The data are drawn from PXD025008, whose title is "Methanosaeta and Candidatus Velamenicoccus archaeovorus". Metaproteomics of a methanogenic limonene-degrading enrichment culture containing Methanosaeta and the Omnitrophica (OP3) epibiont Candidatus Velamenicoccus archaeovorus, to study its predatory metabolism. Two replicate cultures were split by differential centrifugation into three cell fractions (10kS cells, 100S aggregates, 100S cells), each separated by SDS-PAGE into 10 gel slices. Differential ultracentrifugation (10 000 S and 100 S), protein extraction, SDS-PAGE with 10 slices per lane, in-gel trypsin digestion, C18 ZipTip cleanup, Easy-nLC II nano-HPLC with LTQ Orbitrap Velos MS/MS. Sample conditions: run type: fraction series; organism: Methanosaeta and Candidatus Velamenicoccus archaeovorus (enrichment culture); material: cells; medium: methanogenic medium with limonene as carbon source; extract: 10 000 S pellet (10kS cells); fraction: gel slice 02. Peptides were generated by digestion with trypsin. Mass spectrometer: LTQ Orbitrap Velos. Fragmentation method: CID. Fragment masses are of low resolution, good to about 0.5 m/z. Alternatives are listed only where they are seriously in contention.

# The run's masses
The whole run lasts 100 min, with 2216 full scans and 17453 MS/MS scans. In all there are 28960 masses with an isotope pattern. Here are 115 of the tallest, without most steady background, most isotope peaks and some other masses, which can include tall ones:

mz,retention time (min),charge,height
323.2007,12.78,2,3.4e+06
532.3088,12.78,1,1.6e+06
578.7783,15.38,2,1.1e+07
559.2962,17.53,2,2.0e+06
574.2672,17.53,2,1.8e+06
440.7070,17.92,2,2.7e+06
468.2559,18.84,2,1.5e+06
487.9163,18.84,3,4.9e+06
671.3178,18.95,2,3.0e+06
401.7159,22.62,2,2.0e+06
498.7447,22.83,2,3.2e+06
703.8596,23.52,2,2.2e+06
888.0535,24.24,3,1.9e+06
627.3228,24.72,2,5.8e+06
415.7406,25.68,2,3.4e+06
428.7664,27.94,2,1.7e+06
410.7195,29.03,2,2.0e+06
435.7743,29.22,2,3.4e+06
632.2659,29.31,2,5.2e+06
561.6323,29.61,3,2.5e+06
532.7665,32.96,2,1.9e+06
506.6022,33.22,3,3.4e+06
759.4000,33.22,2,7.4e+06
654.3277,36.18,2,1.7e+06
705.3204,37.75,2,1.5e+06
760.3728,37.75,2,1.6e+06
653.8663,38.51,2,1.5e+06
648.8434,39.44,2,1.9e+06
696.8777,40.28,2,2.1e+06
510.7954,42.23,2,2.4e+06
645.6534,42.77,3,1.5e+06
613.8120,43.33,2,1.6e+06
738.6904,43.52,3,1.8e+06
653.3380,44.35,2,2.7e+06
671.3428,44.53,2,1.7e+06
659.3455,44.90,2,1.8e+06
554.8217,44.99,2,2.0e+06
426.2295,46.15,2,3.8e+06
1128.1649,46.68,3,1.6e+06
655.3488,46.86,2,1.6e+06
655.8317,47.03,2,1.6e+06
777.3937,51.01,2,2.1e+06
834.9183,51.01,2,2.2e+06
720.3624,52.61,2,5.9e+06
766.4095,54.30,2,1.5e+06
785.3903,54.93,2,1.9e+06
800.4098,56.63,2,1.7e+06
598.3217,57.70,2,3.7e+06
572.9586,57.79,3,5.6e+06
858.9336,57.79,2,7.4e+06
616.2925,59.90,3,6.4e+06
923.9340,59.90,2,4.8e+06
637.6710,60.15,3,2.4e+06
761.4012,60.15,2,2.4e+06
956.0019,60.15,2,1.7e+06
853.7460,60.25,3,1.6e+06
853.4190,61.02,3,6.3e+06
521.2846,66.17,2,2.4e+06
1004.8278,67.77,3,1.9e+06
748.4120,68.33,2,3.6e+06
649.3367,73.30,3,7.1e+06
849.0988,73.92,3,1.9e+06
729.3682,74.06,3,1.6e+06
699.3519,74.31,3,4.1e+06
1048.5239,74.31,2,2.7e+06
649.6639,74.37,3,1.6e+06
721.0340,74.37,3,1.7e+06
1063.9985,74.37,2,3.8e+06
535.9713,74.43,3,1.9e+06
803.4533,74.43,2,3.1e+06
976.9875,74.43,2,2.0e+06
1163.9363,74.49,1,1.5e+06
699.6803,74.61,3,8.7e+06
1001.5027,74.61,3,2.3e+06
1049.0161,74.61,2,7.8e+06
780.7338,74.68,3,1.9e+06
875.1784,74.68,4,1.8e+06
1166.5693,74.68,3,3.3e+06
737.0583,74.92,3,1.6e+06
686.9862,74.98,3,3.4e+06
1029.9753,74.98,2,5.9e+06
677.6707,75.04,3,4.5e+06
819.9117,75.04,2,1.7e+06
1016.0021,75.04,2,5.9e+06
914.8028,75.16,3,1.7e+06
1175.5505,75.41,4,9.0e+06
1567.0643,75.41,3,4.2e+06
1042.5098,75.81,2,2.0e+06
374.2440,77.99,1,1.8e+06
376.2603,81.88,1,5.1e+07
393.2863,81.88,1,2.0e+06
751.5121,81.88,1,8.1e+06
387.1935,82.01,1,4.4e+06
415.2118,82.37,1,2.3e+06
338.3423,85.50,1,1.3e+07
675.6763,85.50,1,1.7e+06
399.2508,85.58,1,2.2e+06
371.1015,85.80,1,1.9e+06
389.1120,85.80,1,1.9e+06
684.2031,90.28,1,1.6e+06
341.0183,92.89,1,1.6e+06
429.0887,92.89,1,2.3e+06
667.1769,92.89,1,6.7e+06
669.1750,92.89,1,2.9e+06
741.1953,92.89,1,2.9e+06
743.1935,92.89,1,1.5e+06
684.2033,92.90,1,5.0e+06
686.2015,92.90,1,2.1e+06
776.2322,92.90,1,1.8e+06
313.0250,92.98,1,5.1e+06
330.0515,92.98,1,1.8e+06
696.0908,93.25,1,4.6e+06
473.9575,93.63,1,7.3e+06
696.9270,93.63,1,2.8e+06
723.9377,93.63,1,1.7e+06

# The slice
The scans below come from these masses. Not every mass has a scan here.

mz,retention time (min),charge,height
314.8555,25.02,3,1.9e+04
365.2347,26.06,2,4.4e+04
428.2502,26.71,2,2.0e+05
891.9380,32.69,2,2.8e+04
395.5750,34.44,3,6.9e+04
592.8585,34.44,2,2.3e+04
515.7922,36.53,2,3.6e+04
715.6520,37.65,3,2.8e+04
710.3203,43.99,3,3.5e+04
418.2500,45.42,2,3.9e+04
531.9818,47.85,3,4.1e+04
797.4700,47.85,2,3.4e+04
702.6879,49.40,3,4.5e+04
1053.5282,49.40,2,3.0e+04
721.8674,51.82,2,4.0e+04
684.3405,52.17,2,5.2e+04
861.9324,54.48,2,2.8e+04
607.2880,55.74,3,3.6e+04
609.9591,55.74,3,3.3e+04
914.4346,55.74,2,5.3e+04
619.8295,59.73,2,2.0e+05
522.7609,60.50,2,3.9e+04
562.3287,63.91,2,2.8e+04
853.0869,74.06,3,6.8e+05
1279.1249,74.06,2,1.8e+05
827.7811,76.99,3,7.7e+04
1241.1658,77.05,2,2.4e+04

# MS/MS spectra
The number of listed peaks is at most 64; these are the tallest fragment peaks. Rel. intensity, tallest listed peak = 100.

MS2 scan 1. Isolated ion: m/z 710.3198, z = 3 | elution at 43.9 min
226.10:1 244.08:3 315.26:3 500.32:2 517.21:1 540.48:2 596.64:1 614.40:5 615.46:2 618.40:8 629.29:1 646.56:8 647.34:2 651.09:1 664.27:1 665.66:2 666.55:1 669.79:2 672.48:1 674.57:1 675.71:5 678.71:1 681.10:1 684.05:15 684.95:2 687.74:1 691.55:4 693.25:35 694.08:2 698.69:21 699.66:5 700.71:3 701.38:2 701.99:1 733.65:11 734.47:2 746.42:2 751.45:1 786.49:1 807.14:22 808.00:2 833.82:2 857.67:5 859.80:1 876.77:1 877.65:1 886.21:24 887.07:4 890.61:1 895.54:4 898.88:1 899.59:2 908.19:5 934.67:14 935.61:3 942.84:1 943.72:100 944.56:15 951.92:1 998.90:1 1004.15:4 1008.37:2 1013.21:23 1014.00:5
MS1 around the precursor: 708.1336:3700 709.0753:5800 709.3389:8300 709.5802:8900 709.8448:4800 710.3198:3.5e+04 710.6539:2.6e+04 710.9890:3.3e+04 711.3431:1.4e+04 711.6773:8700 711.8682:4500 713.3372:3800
ID: NEDGTFVMGVNEDKYDPAK (confidence 99%)
Peaks accounted for: y17^2+ 943.72 | y16^2+ 886.21 | y14^2+ 807.14 | y12^2+ 684.05 | y17-H2O^2+ 934.67 | y13^2+ 733.65 | y11^2+ 618.40 | y15^2+ 857.67 | b16^2+ 908.19 | y3 315.26 | b2 244.08

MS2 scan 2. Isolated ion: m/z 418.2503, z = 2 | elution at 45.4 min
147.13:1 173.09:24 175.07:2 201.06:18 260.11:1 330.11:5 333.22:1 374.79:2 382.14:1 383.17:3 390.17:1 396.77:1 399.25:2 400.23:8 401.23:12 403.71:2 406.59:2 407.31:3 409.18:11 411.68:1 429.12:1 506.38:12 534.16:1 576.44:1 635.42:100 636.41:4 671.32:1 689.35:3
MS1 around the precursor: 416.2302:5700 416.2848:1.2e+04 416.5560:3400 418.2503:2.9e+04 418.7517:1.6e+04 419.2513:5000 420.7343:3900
ID: SLEVFLK (confidence 99%)
Peaks accounted for: y5 635.42 | a2 173.09 | b2 201.06 | y4 506.38 | a4 401.23 | parent-H2O^2+ 409.18 | b3 330.11 | y5 iso1 636.41 | y3 407.31 | b6 689.35 | y1 147.13

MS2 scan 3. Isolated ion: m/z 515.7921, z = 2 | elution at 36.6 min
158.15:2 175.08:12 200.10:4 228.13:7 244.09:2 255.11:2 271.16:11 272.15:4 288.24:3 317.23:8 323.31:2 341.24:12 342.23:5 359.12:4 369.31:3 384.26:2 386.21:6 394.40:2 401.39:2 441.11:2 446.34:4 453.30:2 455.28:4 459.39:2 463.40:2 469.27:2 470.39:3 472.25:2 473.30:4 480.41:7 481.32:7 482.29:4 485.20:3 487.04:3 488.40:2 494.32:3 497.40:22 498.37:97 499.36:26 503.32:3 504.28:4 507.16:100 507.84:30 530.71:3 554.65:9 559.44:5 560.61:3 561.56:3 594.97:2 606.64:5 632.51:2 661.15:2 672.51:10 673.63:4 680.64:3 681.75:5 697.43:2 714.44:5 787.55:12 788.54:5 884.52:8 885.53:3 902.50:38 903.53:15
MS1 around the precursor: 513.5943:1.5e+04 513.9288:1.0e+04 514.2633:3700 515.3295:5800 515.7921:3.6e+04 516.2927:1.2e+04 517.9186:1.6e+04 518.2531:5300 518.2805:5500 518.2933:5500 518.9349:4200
ID: KDDLLEGLK (confidence 99%)
Peaks accounted for: parent-H2O^2+ 507.16 | y8 902.50 | y8 iso1 903.53 | b3-H2O 341.24 | y7 787.55 | y5-H2O^2+ 271.16 | y6 672.51 | y3 317.23 | b6 714.44 | y5 559.44 | y7 iso1 788.54 | y6 iso1 673.63 | y4 446.34 | b4-NH3 455.28 | b4 472.25 | b6-NH3 697.43

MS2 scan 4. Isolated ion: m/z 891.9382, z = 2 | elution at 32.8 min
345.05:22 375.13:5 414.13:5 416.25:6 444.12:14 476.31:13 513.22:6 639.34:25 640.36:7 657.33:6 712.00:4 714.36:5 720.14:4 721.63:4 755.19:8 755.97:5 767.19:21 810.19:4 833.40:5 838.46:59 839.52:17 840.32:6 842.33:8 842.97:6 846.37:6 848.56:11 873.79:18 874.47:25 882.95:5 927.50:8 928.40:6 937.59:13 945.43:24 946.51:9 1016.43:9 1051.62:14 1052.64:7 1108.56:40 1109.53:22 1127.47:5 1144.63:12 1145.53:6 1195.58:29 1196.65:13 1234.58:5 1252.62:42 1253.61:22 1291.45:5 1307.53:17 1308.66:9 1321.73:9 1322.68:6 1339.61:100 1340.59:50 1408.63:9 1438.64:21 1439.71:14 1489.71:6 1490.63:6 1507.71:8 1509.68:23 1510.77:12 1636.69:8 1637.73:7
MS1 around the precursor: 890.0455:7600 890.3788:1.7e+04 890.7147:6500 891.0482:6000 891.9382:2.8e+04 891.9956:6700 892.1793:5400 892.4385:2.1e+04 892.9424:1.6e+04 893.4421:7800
ID: VC[Propionamide]AVSGSGNVAQYTVEK (confidence 99%)
Peaks accounted for: y13 1339.61 | y7 838.46 | y13 iso1 1340.59 | y12 1252.62 | y10 1108.56 | y11 1195.58 | y5 639.34 | b10 945.43 | y15 1509.68 | y12 iso1 1253.61 | b3 345.05 | y10 iso1 1109.53 | y14 1438.64 | y6 767.19 | y7 iso1 839.52 | b13 1307.53 | y14 iso1 1439.71 | y9 1051.62 | b4 444.12 | y8 937.59 | y4 476.31 | y11 iso1 1196.65 | b12 1144.63 | y15 iso1 1510.77 | b13 iso1 1308.66 | b11 1016.43 | y13-H2O 1321.73 | b10 iso1 946.51 | b14 1408.63 | b10-H2O 927.50 | b16 1636.69 | y16^2+ 842.33 | b15 1507.71 | y5 iso1 640.36 | y9 iso1 1052.64 | b16 iso1 1637.73 | a4 416.25 | b12 iso1 1145.53 | b7-H2O 657.33 | b9 846.37 | b15-NH3 1490.63 | b15-H2O 1489.71 | b5-H2O 513.22 | y3 375.13 | b8-H2O 714.36 | y16-H2O^2+ 833.40 | b12-NH3 1127.47 | y12-H2O 1234.58 | parent-H2O^2+ 882.95 | y14^2+ 720.14

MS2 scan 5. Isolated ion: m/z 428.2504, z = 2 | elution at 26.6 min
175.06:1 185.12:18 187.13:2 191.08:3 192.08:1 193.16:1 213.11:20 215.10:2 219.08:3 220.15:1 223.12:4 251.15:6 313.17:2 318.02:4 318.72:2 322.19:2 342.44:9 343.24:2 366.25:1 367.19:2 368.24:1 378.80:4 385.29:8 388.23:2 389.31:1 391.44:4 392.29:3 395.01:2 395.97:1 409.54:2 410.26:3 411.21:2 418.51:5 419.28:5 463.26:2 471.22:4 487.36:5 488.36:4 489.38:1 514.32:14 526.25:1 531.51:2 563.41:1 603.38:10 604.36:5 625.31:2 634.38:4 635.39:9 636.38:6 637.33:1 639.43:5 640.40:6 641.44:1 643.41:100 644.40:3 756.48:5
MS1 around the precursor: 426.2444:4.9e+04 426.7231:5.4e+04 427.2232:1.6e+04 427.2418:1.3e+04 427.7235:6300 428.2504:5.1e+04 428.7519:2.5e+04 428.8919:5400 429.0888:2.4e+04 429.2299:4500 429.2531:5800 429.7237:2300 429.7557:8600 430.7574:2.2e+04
ID: VLEEPLR (confidence 98%)
Peaks accounted for: y5 643.41 | b2 213.11 | a2 185.12 | y4 514.32 | y3 385.29 | parent-H2O^2+ 419.28 | y6 756.48 | b4 471.22 | y6^2+ 378.80 | y5 iso1 644.40

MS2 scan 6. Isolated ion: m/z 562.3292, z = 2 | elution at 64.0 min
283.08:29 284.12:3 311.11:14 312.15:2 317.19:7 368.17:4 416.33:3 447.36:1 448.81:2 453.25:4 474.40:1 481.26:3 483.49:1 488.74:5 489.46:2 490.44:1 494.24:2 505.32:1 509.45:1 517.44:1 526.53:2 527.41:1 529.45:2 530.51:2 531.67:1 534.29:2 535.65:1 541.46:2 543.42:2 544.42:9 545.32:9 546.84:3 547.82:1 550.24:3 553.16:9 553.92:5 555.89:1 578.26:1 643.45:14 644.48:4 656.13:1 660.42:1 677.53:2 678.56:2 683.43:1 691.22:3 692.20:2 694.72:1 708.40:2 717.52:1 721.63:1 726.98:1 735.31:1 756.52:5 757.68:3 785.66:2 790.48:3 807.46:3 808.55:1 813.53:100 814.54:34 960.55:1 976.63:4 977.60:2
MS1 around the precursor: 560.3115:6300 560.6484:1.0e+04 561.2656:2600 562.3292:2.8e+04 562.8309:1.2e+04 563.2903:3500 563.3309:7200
ID: FYGLNLVGLK (confidence 99%)
Peaks accounted for: y8 813.53 | y8 iso1 814.54 | a2 283.08 | b2 311.11 | y6 643.45 | parent-H2O^2+ 553.16 | y3 317.19 | y7 756.52 | y9^2+ 488.74 | a4 453.25 | y9 976.63 | y6 iso1 644.48 | b3 368.17 | b4 481.26 | y4 416.33 | b7-NH3 790.48 | y7 iso1 757.68 | b7 807.46 | b9 977.60 | y5 529.45 | b6 708.40 | b7 iso1 808.55

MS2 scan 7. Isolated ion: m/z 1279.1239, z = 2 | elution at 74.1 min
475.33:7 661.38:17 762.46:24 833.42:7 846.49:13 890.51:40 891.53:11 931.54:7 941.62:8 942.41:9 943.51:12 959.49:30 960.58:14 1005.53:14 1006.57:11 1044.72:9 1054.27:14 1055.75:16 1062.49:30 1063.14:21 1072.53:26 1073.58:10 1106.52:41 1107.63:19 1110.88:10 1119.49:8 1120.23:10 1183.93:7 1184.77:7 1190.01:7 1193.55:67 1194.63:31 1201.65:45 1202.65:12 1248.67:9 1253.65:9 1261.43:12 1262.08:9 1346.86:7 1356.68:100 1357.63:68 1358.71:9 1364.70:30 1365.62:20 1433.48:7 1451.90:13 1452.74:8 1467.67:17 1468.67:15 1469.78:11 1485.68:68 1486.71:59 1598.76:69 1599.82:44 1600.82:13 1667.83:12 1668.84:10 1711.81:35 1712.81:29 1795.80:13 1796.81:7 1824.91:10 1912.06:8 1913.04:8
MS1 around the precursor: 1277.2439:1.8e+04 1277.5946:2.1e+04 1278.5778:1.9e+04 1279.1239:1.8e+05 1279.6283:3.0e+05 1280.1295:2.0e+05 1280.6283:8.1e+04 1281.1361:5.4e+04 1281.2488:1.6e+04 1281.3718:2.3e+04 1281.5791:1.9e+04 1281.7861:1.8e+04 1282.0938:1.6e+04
ID: GYVNPDSLLLEYSTDGATWNTIK (confidence 99%)
Peaks accounted for: y12 1356.68 | y14 1598.76 | y12 iso1 1357.63 | y13 1485.68 | y11 1193.55 | y13 iso1 1486.71 | b11 1201.65 | y14 iso1 1599.82 | y10 1106.52 | y8 890.51 | y15 1711.81 | y11 iso1 1194.63 | b12 1364.70 | b9 959.49 | y19^2+ 1062.49 | y15 iso1 1712.81 | b10 1072.53 | y6 762.46 | b12 iso1 1365.62 | y10 iso1 1107.63 | y13-H2O 1467.67 | y5 661.38 | b9 iso1 960.58 | y9 1005.53 | b17 1795.80 | b8 846.49 | b11 iso1 1202.65 | b15 1667.83 | y8 iso1 891.53 | y9 iso1 1006.57 | b10 iso1 1073.58 | y16 1824.91 | b15 iso1 1668.84 | b9-NH3 942.41 | y17 iso1 1913.04 | y20^2+ 1119.49 | y17 1912.06 | b9-H2O 941.62 | y7 833.42 | a9 931.54 | b17 iso1 1796.81 | y4 475.33 | b12-H2O 1346.86

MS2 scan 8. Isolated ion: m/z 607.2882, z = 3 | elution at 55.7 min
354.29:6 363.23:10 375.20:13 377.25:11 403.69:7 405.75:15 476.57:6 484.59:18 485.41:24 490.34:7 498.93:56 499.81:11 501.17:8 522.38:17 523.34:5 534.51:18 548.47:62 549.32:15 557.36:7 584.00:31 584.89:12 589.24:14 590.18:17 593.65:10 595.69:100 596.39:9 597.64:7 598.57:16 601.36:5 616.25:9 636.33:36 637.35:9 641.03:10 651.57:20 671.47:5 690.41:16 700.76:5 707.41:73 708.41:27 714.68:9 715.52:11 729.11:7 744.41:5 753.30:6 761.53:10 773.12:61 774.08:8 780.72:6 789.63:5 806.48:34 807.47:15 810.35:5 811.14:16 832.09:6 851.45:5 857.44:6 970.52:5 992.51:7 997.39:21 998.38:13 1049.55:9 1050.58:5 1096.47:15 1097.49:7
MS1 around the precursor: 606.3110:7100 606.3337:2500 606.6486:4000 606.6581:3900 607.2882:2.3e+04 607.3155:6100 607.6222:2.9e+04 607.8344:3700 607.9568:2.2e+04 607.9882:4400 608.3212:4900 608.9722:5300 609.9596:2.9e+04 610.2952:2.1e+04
ID: QFGGEDHGWVANFSIR (confidence 99%)
Peaks accounted for: y6 707.41 | b10-H2O^2+ 548.47 | y14^2+ 773.12 | b9-H2O^2+ 498.93 | y5 636.33 | y7 806.48 | b11-H2O^2+ 584.00 | y6 iso1 708.41 | y11^2+ 651.57 | y4 522.38 | y6-NH3 690.41 | b8-H2O^2+ 405.75 | y7 iso1 807.47 | b10-NH3 1096.47 | y3 375.20 | b12-H2O^2+ 641.03 | b6-H2O 616.25 | y9 1049.55 | y5 iso1 637.35 | b5-H2O 501.17 | y8 992.51 | b10^2+ 557.36 | b10-NH3 iso1 1097.49 | b7-H2O 753.30 | y6^2+ 354.29 | y4 iso1 523.34 | y13^2+ 744.41 | y9 iso1 1050.58 | b8-H2O 810.35

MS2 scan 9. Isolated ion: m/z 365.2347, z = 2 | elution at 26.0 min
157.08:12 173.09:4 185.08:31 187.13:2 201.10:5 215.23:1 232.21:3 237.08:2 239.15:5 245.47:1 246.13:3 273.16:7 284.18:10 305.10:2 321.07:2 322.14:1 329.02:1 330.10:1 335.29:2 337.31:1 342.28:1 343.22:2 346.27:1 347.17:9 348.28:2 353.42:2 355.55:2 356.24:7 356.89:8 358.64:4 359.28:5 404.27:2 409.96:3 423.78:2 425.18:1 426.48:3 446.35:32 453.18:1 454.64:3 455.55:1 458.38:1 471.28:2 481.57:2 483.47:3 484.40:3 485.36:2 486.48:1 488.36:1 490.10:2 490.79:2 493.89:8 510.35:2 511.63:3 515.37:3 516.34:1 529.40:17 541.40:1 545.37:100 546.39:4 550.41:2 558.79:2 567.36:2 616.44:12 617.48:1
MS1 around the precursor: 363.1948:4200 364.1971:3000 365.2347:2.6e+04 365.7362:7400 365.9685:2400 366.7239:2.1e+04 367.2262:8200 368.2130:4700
ID: IAVSLAR (confidence 99%)
Peaks accounted for: y5 545.37 | y4 446.35 | b2 185.08 | a2 or y1-H2O 157.08 | y6 616.44 | b3 284.18 | parent-H2O^2+ 356.24 | y5^2+ 273.16 | y3 359.28 | y5 iso1 546.39 | y2 246.13 | y6 iso1 617.48

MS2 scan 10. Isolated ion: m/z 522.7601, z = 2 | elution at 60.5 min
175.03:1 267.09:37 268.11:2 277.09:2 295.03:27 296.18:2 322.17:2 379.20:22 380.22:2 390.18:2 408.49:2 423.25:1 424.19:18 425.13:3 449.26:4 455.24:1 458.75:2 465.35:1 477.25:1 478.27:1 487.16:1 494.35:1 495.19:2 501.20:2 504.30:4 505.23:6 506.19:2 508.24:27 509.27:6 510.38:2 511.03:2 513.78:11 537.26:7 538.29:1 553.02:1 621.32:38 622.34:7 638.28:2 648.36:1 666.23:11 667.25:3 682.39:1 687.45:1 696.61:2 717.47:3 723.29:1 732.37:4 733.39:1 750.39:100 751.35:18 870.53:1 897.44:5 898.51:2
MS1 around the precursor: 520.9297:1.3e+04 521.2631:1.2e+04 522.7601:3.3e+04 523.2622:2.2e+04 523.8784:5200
ID: FFELEGFR (confidence 99%)
Peaks accounted for: y6 750.39 | y5 621.32 | a2 267.09 | y4 508.24 | b2 295.03 | y3 379.20 | y6 iso1 751.35 | b3 424.19 | b5 666.23 | parent-H2O^2+ 513.78 | b4 537.26 | y5 iso1 622.34 | y7 897.44 | y6-H2O 732.37 | y7^2+ 449.26 | b5 iso1 667.25 | b3 iso1 425.13 | a5 638.28 | y2 322.17 | y3 iso1 380.22 | y7 iso1 898.51 | b4 iso1 538.29

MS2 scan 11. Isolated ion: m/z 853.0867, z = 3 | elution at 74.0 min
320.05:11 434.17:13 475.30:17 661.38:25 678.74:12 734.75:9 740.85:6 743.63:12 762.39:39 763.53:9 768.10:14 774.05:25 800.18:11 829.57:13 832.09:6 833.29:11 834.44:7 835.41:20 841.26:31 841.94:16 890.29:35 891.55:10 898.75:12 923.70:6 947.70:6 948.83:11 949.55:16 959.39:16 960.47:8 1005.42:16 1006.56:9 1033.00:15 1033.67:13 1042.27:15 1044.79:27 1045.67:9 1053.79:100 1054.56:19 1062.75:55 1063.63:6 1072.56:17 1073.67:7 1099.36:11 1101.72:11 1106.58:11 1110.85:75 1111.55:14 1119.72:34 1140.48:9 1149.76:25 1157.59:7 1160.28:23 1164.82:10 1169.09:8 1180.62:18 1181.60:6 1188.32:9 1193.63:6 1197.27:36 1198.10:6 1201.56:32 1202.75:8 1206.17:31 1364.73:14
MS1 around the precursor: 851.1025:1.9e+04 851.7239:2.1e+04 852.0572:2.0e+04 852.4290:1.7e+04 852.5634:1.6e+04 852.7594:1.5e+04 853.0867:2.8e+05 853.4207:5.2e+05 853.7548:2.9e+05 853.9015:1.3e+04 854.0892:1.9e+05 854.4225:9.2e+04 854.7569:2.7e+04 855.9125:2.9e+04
Same neutral mass as scan 7, in a different charge state and at about the same time. The peaks in common include scan 7's y6, y7, y8, y9, y10, y11, y19^2+ and y20^2+.
ID: GYVNPDSLLLEYSTDGATWNTIK (confidence 99%)
Peaks accounted for: y19^2+ 1062.75 | y6 762.39 | b22-H2O^2+ 1197.27 | y8 890.29 | y20^2+ 1119.72 | b11 1201.56 | b22^2+ 1206.17 | b21^2+ 1149.76 | y5 661.38 | b10 1072.56 | y4 475.30 | y9 1005.42 | b9 959.39 | b19^2+ 1042.27 | b19-H2O^2+ 1033.00 | b12 1364.73 | b4 434.17 | y12^2+ 678.74 | y13^2+ 743.63 | y14^2+ 800.18 | b18^2+ 948.83 | y7 833.29 | y10 1106.58 | b3 320.05 | y9 iso1 1006.56 | b21-H2O^2+ 1140.48 | y6 iso1 763.53 | b11 iso1 1202.75 | y21^2+ 1169.09 | b9 iso1 960.47 | b10 iso1 1073.67 | y11 1193.63 | y17-H2O^2+ 947.70

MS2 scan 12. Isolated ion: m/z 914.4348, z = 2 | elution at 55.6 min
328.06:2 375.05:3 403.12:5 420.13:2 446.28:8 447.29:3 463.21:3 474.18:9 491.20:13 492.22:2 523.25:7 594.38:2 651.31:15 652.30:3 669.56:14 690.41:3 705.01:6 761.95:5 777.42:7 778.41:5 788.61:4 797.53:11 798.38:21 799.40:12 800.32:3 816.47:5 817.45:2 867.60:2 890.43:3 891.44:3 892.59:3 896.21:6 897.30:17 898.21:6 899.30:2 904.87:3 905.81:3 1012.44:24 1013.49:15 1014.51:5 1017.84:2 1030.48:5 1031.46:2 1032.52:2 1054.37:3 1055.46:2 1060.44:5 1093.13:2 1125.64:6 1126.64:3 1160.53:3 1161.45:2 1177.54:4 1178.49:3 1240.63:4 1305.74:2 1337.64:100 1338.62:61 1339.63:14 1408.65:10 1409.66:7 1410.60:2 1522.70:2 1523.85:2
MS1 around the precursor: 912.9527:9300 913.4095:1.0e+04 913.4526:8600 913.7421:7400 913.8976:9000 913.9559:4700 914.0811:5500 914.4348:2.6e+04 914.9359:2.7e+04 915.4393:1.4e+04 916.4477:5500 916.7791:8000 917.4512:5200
ID: YAANAPDIDVFGANAYR (confidence 99%)
Peaks accounted for: y12 1337.64 | y12 iso1 1338.62 | y9 1012.44 | y7 798.38 | y8 897.30 | y6 651.31 | y12^2+ 669.56 | b5 491.20 | y15^2+ 797.53 | y13 1408.65 | b5-NH3 474.18 | y13 iso1 1409.66 | y4 523.25 | y8 iso1 898.21 | y13^2+ 705.01 | y10 1125.64 | b8 816.47 | y14^2+ 761.95 | b10 1030.48 | b4-NH3 403.12 | y11 1240.63 | b11 1177.54 | y10 iso1 1126.64 | b11-NH3 1160.53 | b11 iso1 1178.49 | a5 463.21 | y6 iso1 652.30 | b13 1305.74 | y14 iso1 1523.85 | b11-NH3 iso1 1161.45 | y5 594.38 | b5 iso1 492.22 | b4 420.13 | y14 1522.70 | b10 iso1 1031.46 | b8 iso1 817.45

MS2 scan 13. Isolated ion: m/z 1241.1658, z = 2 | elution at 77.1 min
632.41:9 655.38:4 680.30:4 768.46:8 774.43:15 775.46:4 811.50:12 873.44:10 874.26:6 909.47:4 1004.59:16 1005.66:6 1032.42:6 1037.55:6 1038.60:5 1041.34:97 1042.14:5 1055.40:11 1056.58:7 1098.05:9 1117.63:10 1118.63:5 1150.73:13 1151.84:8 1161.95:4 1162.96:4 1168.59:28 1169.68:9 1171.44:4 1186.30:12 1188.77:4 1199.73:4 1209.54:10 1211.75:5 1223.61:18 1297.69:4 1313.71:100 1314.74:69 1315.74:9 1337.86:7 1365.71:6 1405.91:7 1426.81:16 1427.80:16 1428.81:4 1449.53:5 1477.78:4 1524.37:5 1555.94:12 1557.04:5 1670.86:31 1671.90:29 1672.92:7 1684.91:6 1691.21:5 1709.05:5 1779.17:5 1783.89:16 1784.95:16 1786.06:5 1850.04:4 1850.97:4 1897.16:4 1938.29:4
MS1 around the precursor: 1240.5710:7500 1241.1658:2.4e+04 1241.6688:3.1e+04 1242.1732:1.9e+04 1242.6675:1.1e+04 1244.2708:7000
ID: SAEIPSLIDELPVLMVAASLAEGR (confidence 99%)
Peaks accounted for: y13 1313.71 | y20^2+ 1041.34 | y13 iso1 1314.74 | y16 1670.86 | y16 iso1 1671.90 | b11 1168.59 | y17 iso1 1784.95 | y14 1426.81 | y14 iso1 1427.80 | y17 1783.89 | y10 1004.59 | y8 774.43 | b11-H2O 1150.73 | y15 1555.94 | b8 811.50 | b10 1055.40 | y9 873.44 | y11 1117.63 | b11 iso1 1169.68 | y21^2+ 1098.05 | y6 632.41 | b11-H2O iso1 1151.84 | b10 iso1 1056.58 | b10-H2O 1037.55 | y9 iso1 874.26 | y10 iso1 1005.66 | y11 iso1 1118.63 | b10-H2O iso1 1038.60 | y15 iso1 1557.04 | y8 iso1 775.46 | b18 iso1 1850.97 | y12-NH3 1199.73 | b18 1850.04 | y18 1897.16 | b14 1477.78 | b7-H2O 680.30 | b9-NH3 909.47

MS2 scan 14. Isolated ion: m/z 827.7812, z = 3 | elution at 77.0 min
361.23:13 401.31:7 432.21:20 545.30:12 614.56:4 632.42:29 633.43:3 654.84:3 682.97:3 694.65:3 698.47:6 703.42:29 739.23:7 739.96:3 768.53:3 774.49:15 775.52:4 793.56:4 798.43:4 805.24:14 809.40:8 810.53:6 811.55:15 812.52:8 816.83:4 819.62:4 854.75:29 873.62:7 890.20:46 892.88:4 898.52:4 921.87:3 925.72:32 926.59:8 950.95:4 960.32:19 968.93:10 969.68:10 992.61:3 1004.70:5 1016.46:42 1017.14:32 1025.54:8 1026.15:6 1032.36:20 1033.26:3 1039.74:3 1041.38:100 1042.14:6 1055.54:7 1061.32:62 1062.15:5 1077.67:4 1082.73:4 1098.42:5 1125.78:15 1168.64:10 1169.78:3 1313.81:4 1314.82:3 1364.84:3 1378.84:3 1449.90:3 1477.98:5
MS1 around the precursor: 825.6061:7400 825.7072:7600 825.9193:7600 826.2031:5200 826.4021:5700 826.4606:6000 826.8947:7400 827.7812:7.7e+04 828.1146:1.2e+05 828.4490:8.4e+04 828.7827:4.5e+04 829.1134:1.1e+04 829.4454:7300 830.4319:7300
The same neutral mass as scan 13, in a different charge state and at about the same time. Recurring here: that scan's b11, b14, y6, y8, y9, y10, y13 and y20^2+.
ID: SAEIPSLIDELPVLMVAASLAEGR (confidence 99%)
Peaks accounted for: y20^2+ 1041.38 | b21^2+ 1061.32 | b17^2+ 890.20 | b20-H2O^2+ 1016.46 | b18^2+ 925.72 | y7 703.42 | y6 632.42 | b16^2+ 854.75 | y20-H2O^2+ 1032.36 | y4 432.21 | b19-H2O^2+ 960.32 | y8 774.49 | b22^2+ 1125.78 | b8 811.55 | b15^2+ 805.24 | y3 361.23 | y5 545.30 | b11 1168.64 | b19^2+ 968.93 | b8 iso1 812.52 | b20^2+ 1025.54 | b4 401.31 | b10 1055.54 | y9 873.62 | b7 698.47 | y10 1004.70 | b14 1477.98 | b8-H2O 793.56 | y8 iso1 775.52 | y13 1313.81 | a9 898.52 | b13^2+ 682.97 | b11 iso1 1169.78 | y19^2+ 992.61 | b13 1364.84 | y13 iso1 1314.82

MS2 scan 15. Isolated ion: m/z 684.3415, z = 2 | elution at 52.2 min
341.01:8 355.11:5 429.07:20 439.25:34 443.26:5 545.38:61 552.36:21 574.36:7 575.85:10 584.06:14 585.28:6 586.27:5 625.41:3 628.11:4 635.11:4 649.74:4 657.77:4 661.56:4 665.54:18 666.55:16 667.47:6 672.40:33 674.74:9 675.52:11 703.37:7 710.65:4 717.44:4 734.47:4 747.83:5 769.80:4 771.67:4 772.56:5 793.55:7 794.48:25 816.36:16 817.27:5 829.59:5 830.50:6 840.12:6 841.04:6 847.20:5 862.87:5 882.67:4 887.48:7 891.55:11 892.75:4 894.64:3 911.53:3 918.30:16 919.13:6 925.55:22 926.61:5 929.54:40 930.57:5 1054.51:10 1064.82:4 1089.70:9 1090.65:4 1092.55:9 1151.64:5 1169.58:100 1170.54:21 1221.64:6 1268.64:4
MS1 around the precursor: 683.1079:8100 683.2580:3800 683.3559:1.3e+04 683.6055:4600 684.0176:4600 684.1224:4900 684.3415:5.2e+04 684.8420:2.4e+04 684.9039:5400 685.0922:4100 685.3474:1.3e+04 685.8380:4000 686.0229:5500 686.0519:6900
ID: VVDEMEILYEK (confidence 99%)
Peaks accounted for: y9 1169.58 | b8 929.54 | y3 439.25 | y6 794.48 | y7 925.55 | y9 iso1 1170.54 | y4 552.36 | y5 665.54 | b7 816.36 | parent-H2O^2+ 675.52 | y8 1054.51 | b9 1092.55 | b6 703.37 | b5 574.36 | b10 1221.64 | b4 443.26 | b7 iso1 817.27 | y9-H2O 1151.64 | b8 iso1 930.57 | y7 iso1 926.61 | y10 1268.64 | b8-H2O 911.53

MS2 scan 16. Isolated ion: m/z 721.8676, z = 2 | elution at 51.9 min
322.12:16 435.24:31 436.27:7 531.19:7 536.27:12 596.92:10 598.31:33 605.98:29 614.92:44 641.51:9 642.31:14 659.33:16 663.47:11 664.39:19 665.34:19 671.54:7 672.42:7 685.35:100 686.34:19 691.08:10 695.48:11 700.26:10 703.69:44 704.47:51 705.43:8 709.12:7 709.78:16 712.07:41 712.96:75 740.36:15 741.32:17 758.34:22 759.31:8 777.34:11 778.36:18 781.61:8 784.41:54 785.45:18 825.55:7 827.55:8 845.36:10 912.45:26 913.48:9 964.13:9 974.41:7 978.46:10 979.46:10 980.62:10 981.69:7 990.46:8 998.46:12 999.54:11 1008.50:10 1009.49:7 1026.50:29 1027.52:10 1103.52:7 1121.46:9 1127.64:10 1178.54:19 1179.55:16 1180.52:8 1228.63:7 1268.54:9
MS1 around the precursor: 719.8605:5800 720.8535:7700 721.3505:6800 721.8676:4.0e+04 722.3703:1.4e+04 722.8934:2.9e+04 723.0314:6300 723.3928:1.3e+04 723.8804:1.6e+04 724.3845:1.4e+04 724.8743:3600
ID: VDTTNQVSYLFR (confidence 99%)
Peaks accounted for: y5 685.35 | parent-H2O^2+ 712.96 | y6 784.41 | y10^2+ 614.92 | y4 598.31 | y3 435.24 | y8 1026.50 | y7 912.45 | b7 758.34 | y5 iso1 686.34 | y6 iso1 785.45 | b7-NH3 741.32 | y2 322.12 | b6 659.33 | b7-H2O 740.36 | b6-NH3 642.31 | b8 845.36 | y8 iso1 1027.52 | y9 1127.64 | b9 or y8-H2O 1008.50 | b10 1121.46 | b11 1268.54 | y7 iso1 913.48 | b7 iso1 759.31 | b9-H2O 990.46 | b5 531.19 | b10-H2O 1103.52 | y3 iso1 436.27 | y11^2+ 672.42 | y10 1228.63

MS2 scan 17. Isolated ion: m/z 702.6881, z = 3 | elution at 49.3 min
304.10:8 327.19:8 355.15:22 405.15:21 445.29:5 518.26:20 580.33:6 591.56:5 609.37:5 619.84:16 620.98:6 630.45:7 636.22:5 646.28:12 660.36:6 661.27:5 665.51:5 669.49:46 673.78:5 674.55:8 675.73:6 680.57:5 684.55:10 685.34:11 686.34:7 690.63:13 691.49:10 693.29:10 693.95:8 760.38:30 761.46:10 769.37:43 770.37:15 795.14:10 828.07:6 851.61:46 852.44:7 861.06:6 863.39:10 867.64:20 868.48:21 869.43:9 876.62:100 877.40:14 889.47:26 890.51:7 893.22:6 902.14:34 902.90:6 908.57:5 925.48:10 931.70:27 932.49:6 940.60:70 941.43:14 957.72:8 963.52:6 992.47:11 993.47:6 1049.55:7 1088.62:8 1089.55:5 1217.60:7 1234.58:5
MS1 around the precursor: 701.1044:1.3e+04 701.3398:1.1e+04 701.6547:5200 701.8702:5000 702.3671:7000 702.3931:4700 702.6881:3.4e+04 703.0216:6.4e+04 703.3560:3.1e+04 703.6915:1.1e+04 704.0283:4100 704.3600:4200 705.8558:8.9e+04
ID: LIGAPPGYVGYEEGGQLTER (confidence 99%)
Peaks accounted for: y16^2+ 876.62 | y18^2+ 940.60 | y12^2+ 669.49 | b17^2+ 851.61 | b8 769.37 | b18^2+ 902.14 | y7 760.38 | y8 889.47 | b4 355.15 | b9 868.48 | y3 405.15 | y4 518.26 | y11^2+ 619.84 | b8 iso1 770.37 | y5 646.28 | y6-H2O 685.34 | b14-H2O^2+ 693.29 | b16^2+ 795.14 | b10 925.48 | y7 iso1 761.46 | b9 iso1 869.43 | b11 1088.62 | a4 327.19 | y2 304.10 | b12 1217.60 | y8 iso1 890.51 | y15^2+ 828.07 | y12-H2O^2+ 660.36 | b11 iso1 1089.55 | b13^2+ 673.78 | y8^2+ 445.29 | b12^2+ 609.37

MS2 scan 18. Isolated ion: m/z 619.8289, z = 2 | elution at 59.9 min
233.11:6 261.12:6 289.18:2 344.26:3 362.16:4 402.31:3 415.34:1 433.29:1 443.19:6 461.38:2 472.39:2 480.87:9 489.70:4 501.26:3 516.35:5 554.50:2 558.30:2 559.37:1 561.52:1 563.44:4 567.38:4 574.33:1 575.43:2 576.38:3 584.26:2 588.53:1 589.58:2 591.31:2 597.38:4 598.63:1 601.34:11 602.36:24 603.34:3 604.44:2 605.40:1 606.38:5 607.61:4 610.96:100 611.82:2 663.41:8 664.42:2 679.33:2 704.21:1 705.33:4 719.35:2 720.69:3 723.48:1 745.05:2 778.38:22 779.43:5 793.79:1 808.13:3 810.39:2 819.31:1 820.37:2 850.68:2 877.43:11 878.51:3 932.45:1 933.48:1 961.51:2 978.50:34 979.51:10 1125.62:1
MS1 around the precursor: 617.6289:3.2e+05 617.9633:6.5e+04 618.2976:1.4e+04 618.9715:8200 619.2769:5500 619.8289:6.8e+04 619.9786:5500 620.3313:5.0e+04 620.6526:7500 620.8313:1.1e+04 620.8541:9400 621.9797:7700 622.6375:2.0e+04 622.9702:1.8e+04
ID: IFTVDFNLNR (confidence 99%)
Peaks accounted for: parent-H2O^2+ 610.96 | y8 978.50 | y6 778.38 | y7 877.43 | y8 iso1 979.51 | y8-H2O^2+ 480.87 | y5 663.41 | b2 261.12 | a2 233.11 | b4-H2O 443.19 | y6 iso1 779.43 | y4 516.35 | b3 362.16 | y8^2+ 489.70 | b6-H2O 705.33 | y9^2+ 563.44 | b5 576.38 | y7 iso1 878.51 | b3-H2O 344.26 | y3 402.31 | y2 289.18 | b5-H2O 558.30 | y5 iso1 664.42

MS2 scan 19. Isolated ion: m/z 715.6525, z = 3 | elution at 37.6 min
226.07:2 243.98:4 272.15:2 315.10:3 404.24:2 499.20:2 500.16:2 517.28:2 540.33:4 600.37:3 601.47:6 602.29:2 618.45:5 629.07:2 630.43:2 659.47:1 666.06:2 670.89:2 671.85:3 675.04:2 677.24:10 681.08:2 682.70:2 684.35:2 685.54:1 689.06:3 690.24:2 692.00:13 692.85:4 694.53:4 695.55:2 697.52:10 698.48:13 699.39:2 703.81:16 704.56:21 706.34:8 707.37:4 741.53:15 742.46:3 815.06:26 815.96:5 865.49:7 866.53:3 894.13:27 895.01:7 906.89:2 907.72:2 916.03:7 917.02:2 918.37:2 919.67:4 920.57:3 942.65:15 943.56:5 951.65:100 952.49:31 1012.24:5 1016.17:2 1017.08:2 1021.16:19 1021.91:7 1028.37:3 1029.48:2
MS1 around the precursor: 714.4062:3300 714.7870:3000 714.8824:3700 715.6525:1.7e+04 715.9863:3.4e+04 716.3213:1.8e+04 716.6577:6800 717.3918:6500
Relative to scan 1, the neutral mass is about 16.00 Da heavier. The peaks in common include that scan's b2, y3 and y11^2+. Moved by the same mass, divided by the ion's charge: that scan's b16^2+ to 916.03, y12^2+ to 692.00, y13^2+ to 741.53, y14^2+ to 815.06, y15^2+ to 865.49.
ID: NEDGTFVM[Oxidation]GVNEDKYDPAK (confidence 99%)
Peaks accounted for: y17^2+ 951.65 | y16^2+ 894.13 | y14^2+ 815.06 | b13-H2O^2+ 703.81 | y17-H2O^2+ 942.65 | y13^2+ 741.53 | y12^2+ 692.00 | y15^2+ 865.49 | b16^2+ 916.03 | y11^2+ 618.45 | y9^2+ 540.33 | b2 243.98 | y3 315.10 | y18^2+ 1016.17 | b5 517.28

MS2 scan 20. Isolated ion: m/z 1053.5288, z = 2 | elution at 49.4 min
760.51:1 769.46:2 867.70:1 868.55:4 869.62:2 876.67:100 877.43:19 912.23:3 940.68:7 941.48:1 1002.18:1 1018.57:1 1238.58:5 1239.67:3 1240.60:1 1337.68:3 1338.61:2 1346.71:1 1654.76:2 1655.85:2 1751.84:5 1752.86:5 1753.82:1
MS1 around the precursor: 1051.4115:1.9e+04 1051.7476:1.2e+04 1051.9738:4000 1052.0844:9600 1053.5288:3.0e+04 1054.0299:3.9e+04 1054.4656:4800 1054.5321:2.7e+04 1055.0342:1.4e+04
The same neutral mass as scan 17, at another charge and at about the same time. Shared peaks include that scan's b8, b9, y7, y16^2+ and y18^2+.
ID: LIGAPPGYVGYEEGGQLTER (confidence 90%)
Peaks accounted for: y16^2+ 876.67 | y18^2+ 940.68 | y16 iso1 1752.86 | y11 1238.58 | y16 1751.84 | b9 868.55 | y12 1337.68 | y11 iso1 1239.67 | y17^2+ 912.23 | b8 769.46 | y15 1654.76 | y12 iso1 1338.61 | y15 iso1 1655.85 | b9 iso1 869.62 | y9 1018.57 | y7 760.51 | b13 1346.71

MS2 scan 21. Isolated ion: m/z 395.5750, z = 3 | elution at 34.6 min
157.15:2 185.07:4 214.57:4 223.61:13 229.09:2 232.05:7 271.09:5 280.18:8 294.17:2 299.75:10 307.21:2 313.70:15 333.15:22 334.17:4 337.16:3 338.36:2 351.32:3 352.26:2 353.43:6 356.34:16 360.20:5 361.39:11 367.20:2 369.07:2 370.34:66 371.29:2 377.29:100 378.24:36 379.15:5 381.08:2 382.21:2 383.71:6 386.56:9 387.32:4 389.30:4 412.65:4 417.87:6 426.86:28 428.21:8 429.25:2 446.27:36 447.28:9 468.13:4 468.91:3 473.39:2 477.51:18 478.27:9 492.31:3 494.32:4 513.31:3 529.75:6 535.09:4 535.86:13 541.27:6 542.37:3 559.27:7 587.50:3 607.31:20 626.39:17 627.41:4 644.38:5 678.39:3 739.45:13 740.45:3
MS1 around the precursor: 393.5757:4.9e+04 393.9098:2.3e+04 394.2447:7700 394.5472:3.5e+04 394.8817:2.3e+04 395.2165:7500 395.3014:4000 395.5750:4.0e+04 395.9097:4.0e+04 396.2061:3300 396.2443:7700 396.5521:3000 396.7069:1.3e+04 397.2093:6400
ID: LRQDLLLTGR (confidence 99%)
Peaks accounted for: b6^2+ 370.34 | y4 446.27 | b7^2+ 426.86 | y3 333.15 | b8^2+ 477.51 | b5 626.39 | b5^2+ 313.70 | y4^2+ 223.61 | b6 739.45 | b6-H2O^2+ 361.39 | y4 iso1 447.28 | y5^2+ 280.18 | y4-H2O 428.21 | y2 232.05 | y5 559.27 | b5 iso1 627.41 | b6 iso1 740.45 | b4 513.31

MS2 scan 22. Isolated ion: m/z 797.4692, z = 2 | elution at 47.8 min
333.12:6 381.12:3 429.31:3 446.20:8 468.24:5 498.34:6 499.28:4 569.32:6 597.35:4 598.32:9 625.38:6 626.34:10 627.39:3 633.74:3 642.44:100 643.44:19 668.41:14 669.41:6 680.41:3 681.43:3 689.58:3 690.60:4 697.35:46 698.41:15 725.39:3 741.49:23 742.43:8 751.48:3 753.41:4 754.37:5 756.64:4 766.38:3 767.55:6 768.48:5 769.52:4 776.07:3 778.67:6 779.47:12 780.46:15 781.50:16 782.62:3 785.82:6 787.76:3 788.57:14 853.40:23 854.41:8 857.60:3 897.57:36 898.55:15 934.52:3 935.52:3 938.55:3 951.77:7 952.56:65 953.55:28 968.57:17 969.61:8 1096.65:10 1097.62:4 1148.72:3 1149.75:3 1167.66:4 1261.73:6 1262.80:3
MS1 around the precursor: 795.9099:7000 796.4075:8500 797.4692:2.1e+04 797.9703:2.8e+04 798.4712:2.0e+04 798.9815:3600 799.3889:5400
ID: VVVEAQAVGVPVIASR (confidence 99%)
Peaks accounted for: y6 642.44 | b10 952.56 | b7 697.35 | y9 897.57 | b10 iso1 953.55 | y7 741.49 | b9 853.40 | y6 iso1 643.44 | y10 968.57 | y8-NH3 781.50 | y9 iso1 898.55 | y8-H2O 780.46 | parent-H2O^2+ 788.57 | b8-NH3 779.47 | b6 626.34 | y11 1096.65 | a6 598.32 | y7 iso1 742.43 | y10 iso1 969.61 | b9 iso1 854.41 | y4 446.20 | y3 333.12 | y6-NH3 625.38 | b5 498.34 | b13 1261.73 | y12 1167.66 | y11 iso1 1097.62 | b7-NH3 680.41 | b10-NH3 935.52 | b13 iso1 1262.80 | y12-H2O 1149.75 | b10-H2O 934.52 | y8-NH3 iso1 782.62 | b12 1148.72 | y4-NH3 429.31 | b6 iso1 627.39

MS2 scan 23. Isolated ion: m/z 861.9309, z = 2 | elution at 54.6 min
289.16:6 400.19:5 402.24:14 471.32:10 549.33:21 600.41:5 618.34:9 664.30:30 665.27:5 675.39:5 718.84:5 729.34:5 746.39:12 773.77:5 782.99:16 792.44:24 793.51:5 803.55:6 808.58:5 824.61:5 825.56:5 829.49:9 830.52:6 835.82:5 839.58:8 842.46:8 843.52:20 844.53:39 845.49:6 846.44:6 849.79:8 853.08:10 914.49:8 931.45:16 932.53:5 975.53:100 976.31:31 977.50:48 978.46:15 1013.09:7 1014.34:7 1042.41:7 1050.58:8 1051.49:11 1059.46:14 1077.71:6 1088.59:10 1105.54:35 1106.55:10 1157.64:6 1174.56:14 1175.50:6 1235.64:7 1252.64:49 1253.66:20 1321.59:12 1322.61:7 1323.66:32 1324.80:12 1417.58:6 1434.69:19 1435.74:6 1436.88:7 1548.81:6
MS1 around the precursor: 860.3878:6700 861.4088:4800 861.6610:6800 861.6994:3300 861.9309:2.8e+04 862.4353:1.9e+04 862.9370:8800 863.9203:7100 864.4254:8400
ID: ASQIAFQNAQDFLNR (confidence 99%)
Peaks accounted for: y10 1252.64 | y8 977.50 | y9 1105.54 | y11 1323.66 | y5 664.30 | y6 792.44 | y4 549.33 | y10 iso1 1253.66 | b13 1434.69 | b9 931.45 | y13^2+ 782.99 | y8 iso1 978.46 | b11 1174.56 | y3 402.24 | b10 1059.46 | y11 iso1 1324.80 | b12 1321.59 | b7 746.39 | y9 iso1 1106.55 | y9-NH3 1088.59 | b5 471.32 | parent-H2O^2+ 853.08 | b6 618.34 | b9-NH3 914.49 | b8-H2O 842.46 | b12 iso1 1322.61 | y10-NH3 1235.64 | b10-NH3 1042.41 | b13 iso1 1435.74 | y2 289.16 | b13-NH3 1417.58 | b11 iso1 1175.50 | b11-NH3 1157.64 | y7-NH3 846.44 | b14 1548.81 | y6 iso1 793.51 | b9 iso1 932.53 | y5 iso1 665.27 | b6-H2O 600.41 | b4 400.19 | y12^2+ 718.84 | b7-NH3 729.34

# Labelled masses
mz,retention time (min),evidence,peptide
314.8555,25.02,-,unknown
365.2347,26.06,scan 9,IAVSLAR
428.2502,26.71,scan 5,VLEEPLR
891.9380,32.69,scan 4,VC[Propionamide]AVSGSGNVAQYTVEK
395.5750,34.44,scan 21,LRQDLLLTGR
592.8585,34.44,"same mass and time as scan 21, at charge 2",LRQDLLLTGR
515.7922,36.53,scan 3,KDDLLEGLK
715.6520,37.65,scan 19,NEDGTFVM[Oxidation]GVNEDKYDPAK
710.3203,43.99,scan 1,NEDGTFVMGVNEDKYDPAK
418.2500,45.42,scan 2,SLEVFLK
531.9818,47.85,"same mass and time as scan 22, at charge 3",VVVEAQAVGVPVIASR
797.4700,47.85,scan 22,VVVEAQAVGVPVIASR
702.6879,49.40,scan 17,LIGAPPGYVGYEEGGQLTER
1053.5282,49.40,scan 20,LIGAPPGYVGYEEGGQLTER
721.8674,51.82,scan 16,VDTTNQVSYLFR
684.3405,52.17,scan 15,VVDEMEILYEK
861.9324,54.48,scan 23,ASQIAFQNAQDFLNR
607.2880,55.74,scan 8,QFGGEDHGWVANFSIR
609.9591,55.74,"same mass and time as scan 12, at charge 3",YAANAPDIDVFGANAYR
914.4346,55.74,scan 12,YAANAPDIDVFGANAYR
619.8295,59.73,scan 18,IFTVDFNLNR
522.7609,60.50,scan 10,FFELEGFR
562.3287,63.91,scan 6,FYGLNLVGLK
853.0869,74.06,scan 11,GYVNPDSLLLEYSTDGATWNTIK
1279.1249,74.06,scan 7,GYVNPDSLLLEYSTDGATWNTIK
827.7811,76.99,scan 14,SAEIPSLIDELPVLMVAASLAEGR
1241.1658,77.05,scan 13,SAEIPSLIDELPVLMVAASLAEGR